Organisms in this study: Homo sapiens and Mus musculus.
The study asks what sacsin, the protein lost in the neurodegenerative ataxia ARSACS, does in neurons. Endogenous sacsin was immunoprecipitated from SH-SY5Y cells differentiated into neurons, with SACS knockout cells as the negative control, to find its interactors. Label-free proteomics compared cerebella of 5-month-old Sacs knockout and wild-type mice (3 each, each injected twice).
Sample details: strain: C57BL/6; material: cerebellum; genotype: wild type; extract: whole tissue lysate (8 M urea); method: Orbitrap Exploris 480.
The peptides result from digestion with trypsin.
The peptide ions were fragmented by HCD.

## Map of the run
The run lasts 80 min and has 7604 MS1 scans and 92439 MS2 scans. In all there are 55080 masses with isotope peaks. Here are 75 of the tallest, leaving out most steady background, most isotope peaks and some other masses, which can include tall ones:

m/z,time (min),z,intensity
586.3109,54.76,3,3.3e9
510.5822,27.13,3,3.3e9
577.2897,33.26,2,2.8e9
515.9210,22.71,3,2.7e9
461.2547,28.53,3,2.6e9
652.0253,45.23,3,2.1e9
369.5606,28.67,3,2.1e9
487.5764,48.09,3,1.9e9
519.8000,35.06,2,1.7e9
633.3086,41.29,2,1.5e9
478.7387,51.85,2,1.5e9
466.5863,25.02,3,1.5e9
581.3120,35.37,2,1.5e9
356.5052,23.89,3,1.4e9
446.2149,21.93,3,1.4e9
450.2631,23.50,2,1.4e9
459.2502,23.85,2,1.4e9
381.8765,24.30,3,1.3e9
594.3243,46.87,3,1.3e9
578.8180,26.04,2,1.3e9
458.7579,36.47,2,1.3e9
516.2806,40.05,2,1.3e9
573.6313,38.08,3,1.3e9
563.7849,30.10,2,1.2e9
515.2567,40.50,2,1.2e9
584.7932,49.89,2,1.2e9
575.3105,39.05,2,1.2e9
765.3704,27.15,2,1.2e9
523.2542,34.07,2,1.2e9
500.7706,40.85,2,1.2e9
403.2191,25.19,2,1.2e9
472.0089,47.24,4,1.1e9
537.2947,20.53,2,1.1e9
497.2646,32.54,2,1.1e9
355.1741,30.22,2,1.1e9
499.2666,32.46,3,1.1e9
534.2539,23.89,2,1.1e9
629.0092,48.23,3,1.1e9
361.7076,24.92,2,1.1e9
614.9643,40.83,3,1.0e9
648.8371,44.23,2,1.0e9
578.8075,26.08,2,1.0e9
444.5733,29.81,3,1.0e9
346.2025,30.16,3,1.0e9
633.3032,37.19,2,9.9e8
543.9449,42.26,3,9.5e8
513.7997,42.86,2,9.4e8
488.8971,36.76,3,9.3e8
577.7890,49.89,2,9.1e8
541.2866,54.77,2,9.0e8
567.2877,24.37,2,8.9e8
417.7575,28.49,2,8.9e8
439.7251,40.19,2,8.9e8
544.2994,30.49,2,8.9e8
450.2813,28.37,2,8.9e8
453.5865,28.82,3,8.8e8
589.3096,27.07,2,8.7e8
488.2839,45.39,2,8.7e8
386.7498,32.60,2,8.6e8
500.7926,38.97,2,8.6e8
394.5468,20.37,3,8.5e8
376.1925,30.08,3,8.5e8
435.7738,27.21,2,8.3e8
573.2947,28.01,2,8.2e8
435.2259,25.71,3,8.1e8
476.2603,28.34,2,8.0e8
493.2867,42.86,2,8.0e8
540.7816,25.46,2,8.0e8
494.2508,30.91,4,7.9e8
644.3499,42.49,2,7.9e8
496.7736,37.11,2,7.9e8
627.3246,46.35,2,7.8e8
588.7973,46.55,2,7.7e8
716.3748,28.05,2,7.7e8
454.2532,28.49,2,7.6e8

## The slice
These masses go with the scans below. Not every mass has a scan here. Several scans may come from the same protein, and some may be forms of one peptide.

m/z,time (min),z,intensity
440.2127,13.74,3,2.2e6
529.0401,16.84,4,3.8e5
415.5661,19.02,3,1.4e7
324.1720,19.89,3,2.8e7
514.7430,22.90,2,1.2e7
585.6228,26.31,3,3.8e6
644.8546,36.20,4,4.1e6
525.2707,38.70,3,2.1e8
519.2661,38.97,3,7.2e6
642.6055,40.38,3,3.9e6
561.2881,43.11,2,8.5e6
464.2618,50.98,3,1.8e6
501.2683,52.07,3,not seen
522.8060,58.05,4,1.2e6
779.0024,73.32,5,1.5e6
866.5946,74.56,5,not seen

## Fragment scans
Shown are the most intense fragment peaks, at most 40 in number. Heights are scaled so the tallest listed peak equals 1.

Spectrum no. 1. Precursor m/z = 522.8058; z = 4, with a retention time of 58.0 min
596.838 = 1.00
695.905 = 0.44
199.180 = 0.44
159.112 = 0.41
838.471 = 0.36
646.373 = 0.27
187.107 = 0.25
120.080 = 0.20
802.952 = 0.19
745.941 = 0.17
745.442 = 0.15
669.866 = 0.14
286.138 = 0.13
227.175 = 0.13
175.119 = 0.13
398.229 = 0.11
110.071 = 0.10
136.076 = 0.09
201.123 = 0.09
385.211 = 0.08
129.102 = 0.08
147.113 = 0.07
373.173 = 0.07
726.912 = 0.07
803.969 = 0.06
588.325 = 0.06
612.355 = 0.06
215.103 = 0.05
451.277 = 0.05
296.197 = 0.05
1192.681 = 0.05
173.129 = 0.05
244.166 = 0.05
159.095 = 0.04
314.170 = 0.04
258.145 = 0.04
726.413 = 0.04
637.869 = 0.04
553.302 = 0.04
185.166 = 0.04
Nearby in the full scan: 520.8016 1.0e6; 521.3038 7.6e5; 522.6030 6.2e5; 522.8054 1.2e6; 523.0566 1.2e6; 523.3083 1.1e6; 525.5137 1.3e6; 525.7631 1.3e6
Fragment annotation: 110.07 [imm. H] | 120.08 [imm. F] | 159.11 [internal SV-CO] | 173.13 [internal LS-CO] | 175.12 [y1] | 187.11 [internal SV] | 199.18 [a2] | 201.12 [internal LS] | 215.10 [internal DV] | 227.18 [b2] | 258.15 [internal SVA] | 286.14 [internal VAD] | 296.20 [b3-H2O] | 314.17 [internal DVV] | 373.17 [internal SVAD] | 385.21 [internal VADV] | 398.23 [y11^3] | 451.28 [y8^2] | 588.33 [y11-NH3^2] | 596.84 [y11^2] | 646.37 [y12^2] | 695.91 [y13^2] | 745.44 [y14^2] | 745.94 [y14^2 13C] | 802.95 [y15^2] | 838.47 [y16^2] | 1192.68 [y11]
Candidate sequences: {"ILSVADVVVPGHGAPFRVVR": "90%"}
Protein: Metallo-beta-lactamase domain-containing protein 1 (Mblac1, Q8BWY4)

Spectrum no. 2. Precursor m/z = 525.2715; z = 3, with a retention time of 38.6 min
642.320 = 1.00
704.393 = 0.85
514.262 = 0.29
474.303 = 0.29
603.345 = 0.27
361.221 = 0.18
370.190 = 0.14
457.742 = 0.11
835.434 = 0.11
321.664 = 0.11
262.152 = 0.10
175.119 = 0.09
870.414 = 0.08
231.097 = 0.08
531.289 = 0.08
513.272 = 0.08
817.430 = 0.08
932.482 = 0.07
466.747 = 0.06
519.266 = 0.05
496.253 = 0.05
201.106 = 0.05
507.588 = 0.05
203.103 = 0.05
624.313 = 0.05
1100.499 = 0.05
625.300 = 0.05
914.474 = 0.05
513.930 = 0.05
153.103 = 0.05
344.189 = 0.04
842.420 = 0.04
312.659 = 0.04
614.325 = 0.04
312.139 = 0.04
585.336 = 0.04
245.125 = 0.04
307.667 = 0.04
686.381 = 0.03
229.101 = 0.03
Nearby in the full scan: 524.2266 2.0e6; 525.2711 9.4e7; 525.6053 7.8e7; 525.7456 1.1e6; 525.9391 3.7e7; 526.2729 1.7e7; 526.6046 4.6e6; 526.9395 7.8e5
Fragment annotation: 175.12 [y1] | 201.11 [internal PM-CO] | 203.10 [internal TE-CO] | 229.10 [internal PM] | 231.10 [internal TE] | 245.13 [y2-NH3] | 262.15 [y2] | 312.66 [b5-H2O^2] | 321.66 [b5^2] | 344.19 [y3-NH3] | 361.22 [y3] | 370.19 [b6^2] | 457.74 [y8-H2O^2] | 466.75 [y8^2] | 474.30 [y4] | 496.25 [b4-H2O] | 514.26 [b4] | 519.27 [parent-H2O^3] | 585.34 [y5-H2O] | 603.35 [y5] | 614.33 [a5] | 624.31 [b5-H2O] | 642.32 [b5] | 686.38 [y6-H2O] | 704.39 [y6] | 817.43 [y7-H2O] | 835.43 [y7] | 842.42 [a7] | 870.41 [b7] | 914.47 [y8-H2O] | 932.48 [y8] | 1100.50 [b9]
Candidate sequences: {"ERLDQPMTEIVSR": "99%"}
Protein: Ubiquitin-like modifier-activating enzyme 1 (Uba1, Q02053)

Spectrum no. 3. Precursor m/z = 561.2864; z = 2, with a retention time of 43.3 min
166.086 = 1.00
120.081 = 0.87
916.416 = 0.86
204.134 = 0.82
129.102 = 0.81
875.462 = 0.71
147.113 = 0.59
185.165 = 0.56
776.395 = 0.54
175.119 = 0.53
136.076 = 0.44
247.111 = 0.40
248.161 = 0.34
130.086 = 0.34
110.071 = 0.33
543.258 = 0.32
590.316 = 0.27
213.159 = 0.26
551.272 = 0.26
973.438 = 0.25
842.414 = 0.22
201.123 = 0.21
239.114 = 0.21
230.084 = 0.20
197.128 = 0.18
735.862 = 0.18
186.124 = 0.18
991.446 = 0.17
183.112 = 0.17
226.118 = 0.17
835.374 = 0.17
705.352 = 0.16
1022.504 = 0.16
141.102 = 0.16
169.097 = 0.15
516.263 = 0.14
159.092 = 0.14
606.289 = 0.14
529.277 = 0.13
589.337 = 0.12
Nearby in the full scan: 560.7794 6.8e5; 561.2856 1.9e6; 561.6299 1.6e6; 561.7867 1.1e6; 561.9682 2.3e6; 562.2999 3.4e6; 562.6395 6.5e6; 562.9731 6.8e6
Fragment annotation: 129.10 [y1-H2O] | 130.09 [y1-NH3] | 147.11 [y1] | 159.09 [imm. W] | 183.11 [b2-CH4SO] | 247.11 [b2] | 248.16 [y2] | 590.32 [y5] | 776.40 [y6] | 875.46 [y7] | 1022.50 [y8]
Candidate sequences: {"VM(ox)VWNLDTK": "99%"}
Protein: Coronin-2A (Coro2a, Q8C0P5)

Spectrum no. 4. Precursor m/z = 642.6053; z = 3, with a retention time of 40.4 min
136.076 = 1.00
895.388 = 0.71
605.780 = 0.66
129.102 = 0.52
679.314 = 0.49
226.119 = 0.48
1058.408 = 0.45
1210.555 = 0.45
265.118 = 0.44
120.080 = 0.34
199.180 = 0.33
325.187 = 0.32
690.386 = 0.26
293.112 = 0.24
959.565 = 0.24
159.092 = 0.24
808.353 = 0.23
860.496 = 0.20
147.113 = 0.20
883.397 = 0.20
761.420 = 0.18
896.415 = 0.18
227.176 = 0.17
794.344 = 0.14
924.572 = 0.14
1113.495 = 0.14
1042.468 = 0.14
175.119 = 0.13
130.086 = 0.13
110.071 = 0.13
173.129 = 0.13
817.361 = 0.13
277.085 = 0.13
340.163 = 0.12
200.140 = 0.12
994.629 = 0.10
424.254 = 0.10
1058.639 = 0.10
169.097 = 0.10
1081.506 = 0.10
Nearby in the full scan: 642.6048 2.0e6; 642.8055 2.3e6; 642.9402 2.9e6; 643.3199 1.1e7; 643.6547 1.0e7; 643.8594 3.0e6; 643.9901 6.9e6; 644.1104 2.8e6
Fragment annotation: 120.08 [imm. F] | 129.10 [y1-H2O] | 130.09 [y1-NH3] | 136.08 [imm. Y] | 147.11 [y1] | 169.10 [internal PA] | 265.12 [a2] | 277.09 [internal EM(ox)] | 293.11 [b2] | 340.16 [y5^2] | 605.78 [y10^2] | 679.31 [y5] | 794.34 [y6] | 808.35 [y13-H2O^2] | 817.36 [y13^2] | 895.39 [y7] | 1042.47 [y8] | 1113.50 [y9] | 1210.56 [y10]
Candidate sequences: {"YEEM(ox)FPAFTDSREC(cam)K": "99%"}
Protein: Beta-soluble NSF attachment protein (Napb, P28663)

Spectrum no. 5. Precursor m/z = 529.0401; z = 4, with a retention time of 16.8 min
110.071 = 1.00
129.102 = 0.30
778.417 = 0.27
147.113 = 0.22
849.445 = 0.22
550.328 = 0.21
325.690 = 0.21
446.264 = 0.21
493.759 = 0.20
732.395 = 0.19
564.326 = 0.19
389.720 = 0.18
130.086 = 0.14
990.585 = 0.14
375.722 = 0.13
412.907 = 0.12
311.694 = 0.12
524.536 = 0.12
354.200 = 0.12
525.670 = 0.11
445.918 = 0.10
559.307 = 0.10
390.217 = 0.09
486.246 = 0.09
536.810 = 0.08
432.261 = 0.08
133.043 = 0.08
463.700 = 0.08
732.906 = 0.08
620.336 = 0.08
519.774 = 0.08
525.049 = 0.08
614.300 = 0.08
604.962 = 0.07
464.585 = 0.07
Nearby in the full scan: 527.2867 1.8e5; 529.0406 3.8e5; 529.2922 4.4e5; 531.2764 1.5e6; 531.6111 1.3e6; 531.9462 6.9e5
Fragment annotation: 110.07 [imm. H] | 129.10 [y1-H2O] | 130.09 [y1-NH3] | 133.04 [imm. C(cam)] | 147.11 [y1] | 325.69 [b5^2] | 354.20 [b6^2] | 389.72 [b7^2] | 445.92 [b12^3] | 446.26 [b8^2] | 493.76 [y9^2] | 524.54 [parent-H2O^4] | 564.33 [b10^2] | 732.40 [y14^2] | 849.45 [y8] | 990.59 [b9]
Candidate sequences: {"RKVEHGALVHHAGTVTC(cam)LK": "99%"}
Protein: p21-activated protein kinase-interacting protein 1 (Pak1ip1, Q9DCE5)

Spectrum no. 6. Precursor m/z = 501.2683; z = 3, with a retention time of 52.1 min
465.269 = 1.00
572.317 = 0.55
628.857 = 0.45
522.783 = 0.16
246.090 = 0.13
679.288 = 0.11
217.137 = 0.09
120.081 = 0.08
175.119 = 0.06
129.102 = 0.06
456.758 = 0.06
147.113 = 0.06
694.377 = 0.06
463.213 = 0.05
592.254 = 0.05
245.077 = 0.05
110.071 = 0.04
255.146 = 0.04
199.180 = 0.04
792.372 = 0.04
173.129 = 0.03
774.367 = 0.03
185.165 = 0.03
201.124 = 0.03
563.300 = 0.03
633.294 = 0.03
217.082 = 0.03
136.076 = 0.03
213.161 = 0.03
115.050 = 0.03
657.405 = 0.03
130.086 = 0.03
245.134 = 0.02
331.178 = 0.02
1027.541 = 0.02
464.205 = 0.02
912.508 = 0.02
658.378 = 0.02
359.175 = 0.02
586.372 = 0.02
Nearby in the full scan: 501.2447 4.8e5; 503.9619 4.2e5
Fragment annotation: 115.05 [b2] | 120.08 [imm. F] | 175.12 [y1] | 185.17 [internal IV-CO] | 213.16 [internal IV] | 217.14 [internal MI-CO] | 245.13 [internal MI] | 246.09 [b3] | 255.15 [y2-NH3] | 331.18 [a4] | 359.18 [b4] | 456.76 [y8-NH3^2] | 465.27 [y8^2] | 522.78 [y9^2] | 572.32 [y10^2] | 628.86 [y11^2] | 694.38 [y12^2] | 912.51 [y8-NH3] | 1027.54 [y9-NH3]
Candidate sequences: {"GGMIVDPLRSGFPR": "99%"}
Protein: Proteasome inhibitor PI31 subunit (Psmf1, Q8BHL8)

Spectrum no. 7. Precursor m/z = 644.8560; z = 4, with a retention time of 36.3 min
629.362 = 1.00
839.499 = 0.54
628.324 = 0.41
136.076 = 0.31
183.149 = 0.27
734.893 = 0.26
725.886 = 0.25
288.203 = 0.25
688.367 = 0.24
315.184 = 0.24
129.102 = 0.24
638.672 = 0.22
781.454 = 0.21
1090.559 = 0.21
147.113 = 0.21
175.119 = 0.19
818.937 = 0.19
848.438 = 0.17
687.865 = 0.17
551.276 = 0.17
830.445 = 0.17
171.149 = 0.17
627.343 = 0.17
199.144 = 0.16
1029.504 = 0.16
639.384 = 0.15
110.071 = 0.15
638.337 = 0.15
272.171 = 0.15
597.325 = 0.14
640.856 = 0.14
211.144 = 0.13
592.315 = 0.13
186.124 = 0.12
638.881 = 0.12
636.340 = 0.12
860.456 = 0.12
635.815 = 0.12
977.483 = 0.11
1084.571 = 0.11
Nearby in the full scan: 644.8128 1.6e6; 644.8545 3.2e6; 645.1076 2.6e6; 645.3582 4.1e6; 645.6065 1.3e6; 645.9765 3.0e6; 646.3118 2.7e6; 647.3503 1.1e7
Fragment annotation: 129.10 [y1-H2O] | 147.11 [y1] | 315.18 [y7^2] | 629.36 [y7] | 640.86 [b11^2] | 725.89 [b13-H2O^2] | 734.89 [b13^2] | 781.45 [y17-H2O^2] | 818.94 [b15^2] | 839.50 [y9] | 860.46 [b16-H2O^2]
Candidate sequences: {"QTEREKPQALVTSPATPLPAGSGIK": "90%"}
Protein: Craniofacial development protein 1 (Cfdp1, O88271)

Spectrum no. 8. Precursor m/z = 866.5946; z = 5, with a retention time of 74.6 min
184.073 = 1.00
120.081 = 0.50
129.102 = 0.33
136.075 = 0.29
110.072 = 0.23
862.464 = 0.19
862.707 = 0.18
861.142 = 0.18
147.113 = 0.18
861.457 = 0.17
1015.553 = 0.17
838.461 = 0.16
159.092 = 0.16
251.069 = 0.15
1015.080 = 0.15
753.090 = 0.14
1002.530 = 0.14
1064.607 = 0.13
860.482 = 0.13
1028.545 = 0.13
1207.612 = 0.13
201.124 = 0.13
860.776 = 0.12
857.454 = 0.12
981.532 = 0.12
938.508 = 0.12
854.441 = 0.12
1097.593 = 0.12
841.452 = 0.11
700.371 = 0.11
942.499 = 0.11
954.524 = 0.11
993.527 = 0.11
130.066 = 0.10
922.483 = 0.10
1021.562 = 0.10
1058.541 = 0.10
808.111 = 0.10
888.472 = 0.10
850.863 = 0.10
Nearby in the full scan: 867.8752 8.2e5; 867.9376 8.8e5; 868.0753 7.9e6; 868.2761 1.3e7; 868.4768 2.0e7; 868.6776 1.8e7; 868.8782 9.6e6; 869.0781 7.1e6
Fragment annotation: no assignments
Candidate sequences: no confident match

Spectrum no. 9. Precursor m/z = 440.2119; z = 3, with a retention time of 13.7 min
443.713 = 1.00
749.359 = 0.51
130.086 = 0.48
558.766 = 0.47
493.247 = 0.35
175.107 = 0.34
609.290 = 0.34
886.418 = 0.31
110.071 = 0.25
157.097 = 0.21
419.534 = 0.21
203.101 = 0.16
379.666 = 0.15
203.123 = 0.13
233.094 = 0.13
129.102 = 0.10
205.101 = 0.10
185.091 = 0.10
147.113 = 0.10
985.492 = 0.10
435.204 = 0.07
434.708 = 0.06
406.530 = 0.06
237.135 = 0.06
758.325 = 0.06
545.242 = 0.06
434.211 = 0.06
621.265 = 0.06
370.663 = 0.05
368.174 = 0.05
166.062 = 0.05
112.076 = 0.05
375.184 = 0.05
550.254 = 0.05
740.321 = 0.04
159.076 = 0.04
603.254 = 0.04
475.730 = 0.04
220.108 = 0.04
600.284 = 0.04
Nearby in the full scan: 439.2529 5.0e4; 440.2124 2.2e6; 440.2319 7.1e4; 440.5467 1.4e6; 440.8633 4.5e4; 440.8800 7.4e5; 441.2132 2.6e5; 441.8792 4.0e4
Fragment annotation: 110.07 [imm. H] | 129.10 [y1-H2O] | 130.09 [y1-NH3] | 147.11 [y1] | 175.11 [a2] | 185.09 [b2-H2O] | 203.10 [b2] | 205.10 [internal TM-CO] | 233.09 [internal TM] | 237.14 [internal VH] | 368.17 [internal MVH] | 375.18 [y6^2] | 406.53 [y10^3] | 434.21 [parent-H2O^3] | 434.71 [y7-H2O^2] | 435.20 [y7-NH3^2] | 443.71 [y7^2] | 493.25 [y8^2] | 550.25 [y9-NH3^2] | 558.77 [y9^2] | 600.28 [y10-H2O^2] | 609.29 [y10^2] | 749.36 [y6] | 886.42 [y7] | 985.49 [y8]
Candidate sequences: {"TTMVHGERMEK": "99%"}
Protein: Isoform 3 of Ankyrin-2 (Ank2, Q8C8R3-3) (or a close relative)

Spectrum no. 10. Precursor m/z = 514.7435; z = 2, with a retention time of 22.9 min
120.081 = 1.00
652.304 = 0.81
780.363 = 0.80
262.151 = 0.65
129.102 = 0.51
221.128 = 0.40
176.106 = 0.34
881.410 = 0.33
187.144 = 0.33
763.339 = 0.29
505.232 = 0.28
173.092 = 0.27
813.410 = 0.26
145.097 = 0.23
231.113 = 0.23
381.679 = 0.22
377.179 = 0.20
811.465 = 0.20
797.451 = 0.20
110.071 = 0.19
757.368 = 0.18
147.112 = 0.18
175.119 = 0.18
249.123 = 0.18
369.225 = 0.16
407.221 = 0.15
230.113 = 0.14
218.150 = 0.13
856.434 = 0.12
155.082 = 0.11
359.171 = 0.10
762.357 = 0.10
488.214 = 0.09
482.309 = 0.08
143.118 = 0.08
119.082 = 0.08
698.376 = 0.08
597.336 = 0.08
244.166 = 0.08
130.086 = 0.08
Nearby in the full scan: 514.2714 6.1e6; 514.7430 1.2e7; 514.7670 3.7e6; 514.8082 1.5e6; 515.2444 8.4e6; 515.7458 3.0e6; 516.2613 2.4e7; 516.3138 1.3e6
Fragment annotation: 120.08 [imm. F] | 175.12 [y1] | 221.13 [a2] | 230.11 [internal TQ] | 231.11 [b2-H2O] | 249.12 [b2] | 262.15 [y2] | 359.17 [b3-H2O] | 377.18 [b3] | 381.68 [y6-H2O^2] | 488.21 [y4-NH3] | 505.23 [y4] | 652.30 [b5] | 762.36 [y6-H2O] | 763.34 [y6-NH3] | 780.36 [y6] | 881.41 [y7]
Candidate sequences: {"FTQFQDSR": "99%"}
Protein: Gamma-aminobutyric acid type B receptor subunit 2 (Gabbr2, Q80T41)
Further peaks fit a co-eluting peptide: TAVC(cam)DIPPR [z=2] - 173.09 [b2] | 369.23 [y3] | 482.31 [y4] | 597.34 [y5] | 757.37 [y6] | 856.43 [y7]

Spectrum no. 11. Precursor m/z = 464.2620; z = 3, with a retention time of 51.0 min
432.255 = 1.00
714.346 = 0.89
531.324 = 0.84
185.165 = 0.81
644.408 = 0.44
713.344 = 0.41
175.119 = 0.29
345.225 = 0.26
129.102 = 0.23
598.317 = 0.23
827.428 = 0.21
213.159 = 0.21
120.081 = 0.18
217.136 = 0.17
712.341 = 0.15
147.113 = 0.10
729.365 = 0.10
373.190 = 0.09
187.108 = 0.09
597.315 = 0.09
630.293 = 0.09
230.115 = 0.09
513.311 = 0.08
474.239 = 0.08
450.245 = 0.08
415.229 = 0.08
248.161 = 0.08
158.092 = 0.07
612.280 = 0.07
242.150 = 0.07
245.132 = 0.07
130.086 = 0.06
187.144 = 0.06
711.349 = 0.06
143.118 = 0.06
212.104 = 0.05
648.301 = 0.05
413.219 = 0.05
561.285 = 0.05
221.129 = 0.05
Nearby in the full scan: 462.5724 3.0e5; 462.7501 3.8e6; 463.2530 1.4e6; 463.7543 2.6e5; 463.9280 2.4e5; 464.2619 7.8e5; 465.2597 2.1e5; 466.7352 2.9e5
Fragment annotation: 158.09 [y1-NH3] | 175.12 [y1] | 185.17 [internal VL-CO] | 187.11 [internal SV] | 212.10 [internal QT-H2O] | 213.16 [internal VL] | 217.14 [a2] | 230.12 [internal QT] | 242.15 [internal LQ] | 245.13 [b2] | 345.23 [y3] | 373.19 [b3] | 415.23 [y4-NH3] | 432.26 [y4] | 474.24 [b4] | 513.31 [y5-H2O] | 531.32 [y5] | 630.29 [b6-H2O] | 644.41 [y6] | 648.30 [b6] | 729.37 [b7-H2O]
Candidate sequences: {"MLQTSSVLVSGLR": "99%"}
Protein: Ubiquitin-like modifier-activating enzyme 1 (Uba1, Q02053)

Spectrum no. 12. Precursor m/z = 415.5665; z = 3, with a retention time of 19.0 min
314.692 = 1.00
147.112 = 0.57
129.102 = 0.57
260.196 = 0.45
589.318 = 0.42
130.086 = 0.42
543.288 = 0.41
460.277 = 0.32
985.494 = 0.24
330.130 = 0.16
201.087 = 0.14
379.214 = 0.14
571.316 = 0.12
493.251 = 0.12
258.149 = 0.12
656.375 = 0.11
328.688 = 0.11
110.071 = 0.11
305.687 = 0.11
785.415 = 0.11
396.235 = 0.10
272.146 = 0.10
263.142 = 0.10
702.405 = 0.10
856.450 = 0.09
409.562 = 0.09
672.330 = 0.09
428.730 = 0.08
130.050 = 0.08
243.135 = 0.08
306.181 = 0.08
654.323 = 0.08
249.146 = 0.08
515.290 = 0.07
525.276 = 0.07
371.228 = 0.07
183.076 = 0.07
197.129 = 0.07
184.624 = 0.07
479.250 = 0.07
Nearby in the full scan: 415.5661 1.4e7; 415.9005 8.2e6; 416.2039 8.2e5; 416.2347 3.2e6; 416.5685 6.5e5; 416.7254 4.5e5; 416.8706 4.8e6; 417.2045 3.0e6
Fragment annotation: 129.10 [y1-H2O] | 130.09 [y1-NH3] | 147.11 [y1] | 183.08 [internal EA-H2O] | 201.09 [internal EA] | 243.14 [internal EI] | 260.20 [y2] | 263.14 [b4-H2O^2] | 272.15 [b4^2] | 328.69 [b5^2] | 330.13 [internal EAE] | 371.23 [y3-H2O] | 396.24 [b3-H2O] | 409.56 [parent-H2O^3] | 428.73 [b7^2] | 460.28 [y4] | 493.25 [b8^2] | 515.29 [a4] | 525.28 [b4-H2O] | 543.29 [b4] | 589.32 [y5] | 656.38 [b5] | 702.41 [y6] | 785.42 [b6] | 856.45 [b7] | 985.49 [b8]
Candidate sequences: {"RKEEIEAEIK": "85%", "something else": "15%"}

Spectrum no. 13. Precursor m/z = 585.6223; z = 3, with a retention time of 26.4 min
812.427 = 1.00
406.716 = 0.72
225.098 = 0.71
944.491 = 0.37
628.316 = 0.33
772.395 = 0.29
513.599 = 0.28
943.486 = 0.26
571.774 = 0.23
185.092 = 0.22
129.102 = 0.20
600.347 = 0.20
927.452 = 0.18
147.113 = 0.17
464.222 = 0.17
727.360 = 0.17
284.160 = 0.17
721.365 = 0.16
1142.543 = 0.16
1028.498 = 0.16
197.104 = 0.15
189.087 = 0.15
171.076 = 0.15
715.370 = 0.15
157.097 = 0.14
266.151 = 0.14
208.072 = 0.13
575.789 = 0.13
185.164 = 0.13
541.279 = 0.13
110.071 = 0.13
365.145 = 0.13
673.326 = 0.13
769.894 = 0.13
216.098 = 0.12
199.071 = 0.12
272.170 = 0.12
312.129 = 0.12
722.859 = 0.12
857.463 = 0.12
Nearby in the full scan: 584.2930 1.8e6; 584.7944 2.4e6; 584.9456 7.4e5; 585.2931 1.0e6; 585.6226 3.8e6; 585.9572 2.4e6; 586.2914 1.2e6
Fragment annotation: 157.10 [internal SP-CO] | 185.09 [internal SP] | 189.09 [a2] | 199.07 [b2-H2O] | 216.10 [internal NT] | 266.15 [internal PSV-H2O] | 272.17 [y2] | 284.16 [internal PSV] | 406.72 [y7^2] | 513.60 [y14^3] | 571.77 [y10^2] | 600.35 [y5] | 628.32 [y11^2] | 715.37 [y6] | 721.37 [y13^2] | 727.36 [b7] | 769.89 [y14^2] | 812.43 [y7] | 927.45 [y8] | 1028.50 [y9] | 1142.54 [y10]
Candidate sequences: {"ESPSVLNTDPDAEKPR": "99%"}
Protein: Potassium/sodium hyperpolarization-activated cyclic nucleotide-gated channel 1 (Hcn1, O88704)

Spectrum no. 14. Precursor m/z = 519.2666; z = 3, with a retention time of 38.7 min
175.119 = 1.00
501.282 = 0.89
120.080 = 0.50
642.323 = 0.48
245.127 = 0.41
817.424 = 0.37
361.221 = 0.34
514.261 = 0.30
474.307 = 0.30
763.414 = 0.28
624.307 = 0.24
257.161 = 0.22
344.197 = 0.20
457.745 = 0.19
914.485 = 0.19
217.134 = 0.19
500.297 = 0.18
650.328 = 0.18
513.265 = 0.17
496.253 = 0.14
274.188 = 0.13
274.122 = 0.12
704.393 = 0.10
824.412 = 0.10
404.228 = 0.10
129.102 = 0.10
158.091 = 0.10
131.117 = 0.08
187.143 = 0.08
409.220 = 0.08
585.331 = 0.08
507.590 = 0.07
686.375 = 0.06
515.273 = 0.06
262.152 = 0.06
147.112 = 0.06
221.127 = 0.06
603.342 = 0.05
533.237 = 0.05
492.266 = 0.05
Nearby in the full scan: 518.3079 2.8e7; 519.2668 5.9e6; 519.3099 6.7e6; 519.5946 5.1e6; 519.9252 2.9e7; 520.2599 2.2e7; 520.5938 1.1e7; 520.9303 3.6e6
Fragment annotation: no assignments
Candidate sequences: no confident match

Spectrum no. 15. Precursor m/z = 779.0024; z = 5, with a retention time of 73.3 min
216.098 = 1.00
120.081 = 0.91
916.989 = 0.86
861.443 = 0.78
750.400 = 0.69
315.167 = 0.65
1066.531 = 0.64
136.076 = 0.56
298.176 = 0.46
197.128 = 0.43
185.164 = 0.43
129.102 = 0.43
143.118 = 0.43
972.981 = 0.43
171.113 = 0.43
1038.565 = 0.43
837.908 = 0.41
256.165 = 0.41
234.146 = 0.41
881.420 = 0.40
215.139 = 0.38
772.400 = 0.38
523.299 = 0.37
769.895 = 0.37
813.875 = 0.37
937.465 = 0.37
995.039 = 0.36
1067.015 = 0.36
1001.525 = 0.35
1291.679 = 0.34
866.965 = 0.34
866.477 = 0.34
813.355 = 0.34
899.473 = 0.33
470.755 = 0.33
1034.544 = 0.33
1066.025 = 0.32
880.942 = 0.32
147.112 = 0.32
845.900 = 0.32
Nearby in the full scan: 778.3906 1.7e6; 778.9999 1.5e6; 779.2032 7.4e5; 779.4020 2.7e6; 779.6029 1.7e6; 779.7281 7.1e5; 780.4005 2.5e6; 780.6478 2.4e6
Fragment annotation: 120.08 [imm. F] | 129.10 [y1-H2O] | 136.08 [imm. Y] | 147.11 [y1] | 197.13 [b2-H2O] | 215.14 [b2] | 298.18 [b3-H2O] | 470.76 [y8-NH3^2] | 866.48 [y15^2] | 916.99 [y16^2] | 995.04 [y18^2] | 1038.57 [y19^2]
Candidate sequences: {"LTTPTYGDLNHLVSATMSGVTTSLRFP(ox)GQLNADLRK": "30%", "something else": "70%"}
Protein: Tubulin beta-6 chain (Tubb6, Q922F4), if the peptide is right

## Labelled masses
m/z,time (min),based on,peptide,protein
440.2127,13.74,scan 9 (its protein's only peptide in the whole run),TTMVHGERMEK,Ank2 (or a close relative) (rests on one peptide)
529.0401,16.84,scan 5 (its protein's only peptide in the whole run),RKVEHGALVHHAGTVTC(cam)LK,Pak1ip1 (rests on one peptide)
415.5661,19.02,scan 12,RKEEIEAEIK,-
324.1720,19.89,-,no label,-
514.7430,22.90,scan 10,FTQFQDSR,Gabbr2
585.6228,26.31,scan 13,ESPSVLNTDPDAEKPR,Hcn1
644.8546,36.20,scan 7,QTEREKPQALVTSPATPLPAGSGIK,Cfdp1
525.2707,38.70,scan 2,ERLDQPMTEIVSR,Uba1
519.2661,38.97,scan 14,no label,-
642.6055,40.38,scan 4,YEEM(ox)FPAFTDSREC(cam)K,Napb
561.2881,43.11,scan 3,VM(ox)VWNLDTK,Coro2a
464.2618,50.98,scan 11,MLQTSSVLVSGLR,Uba1
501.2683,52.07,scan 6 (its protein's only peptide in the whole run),GGMIVDPLRSGFPR,Psmf1 (rests on one peptide)
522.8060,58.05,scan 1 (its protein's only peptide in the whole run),ILSVADVVVPGHGAPFRVVR,Mblac1 (rests on one peptide)
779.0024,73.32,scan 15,LTTPTYGDLNHLVSATMSGVTTSLRFP(ox)GQLNADLRK (only a guess),"Tubb6, if the peptide is right"
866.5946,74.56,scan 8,no label,-

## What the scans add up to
- Scans 2 and 11: 2 peptides of Ubiquitin-like modifier-activating enzyme 1 (Uba1, Q02053). These scans cover residues 69-81 and 1009-1021 of its 1058 residues.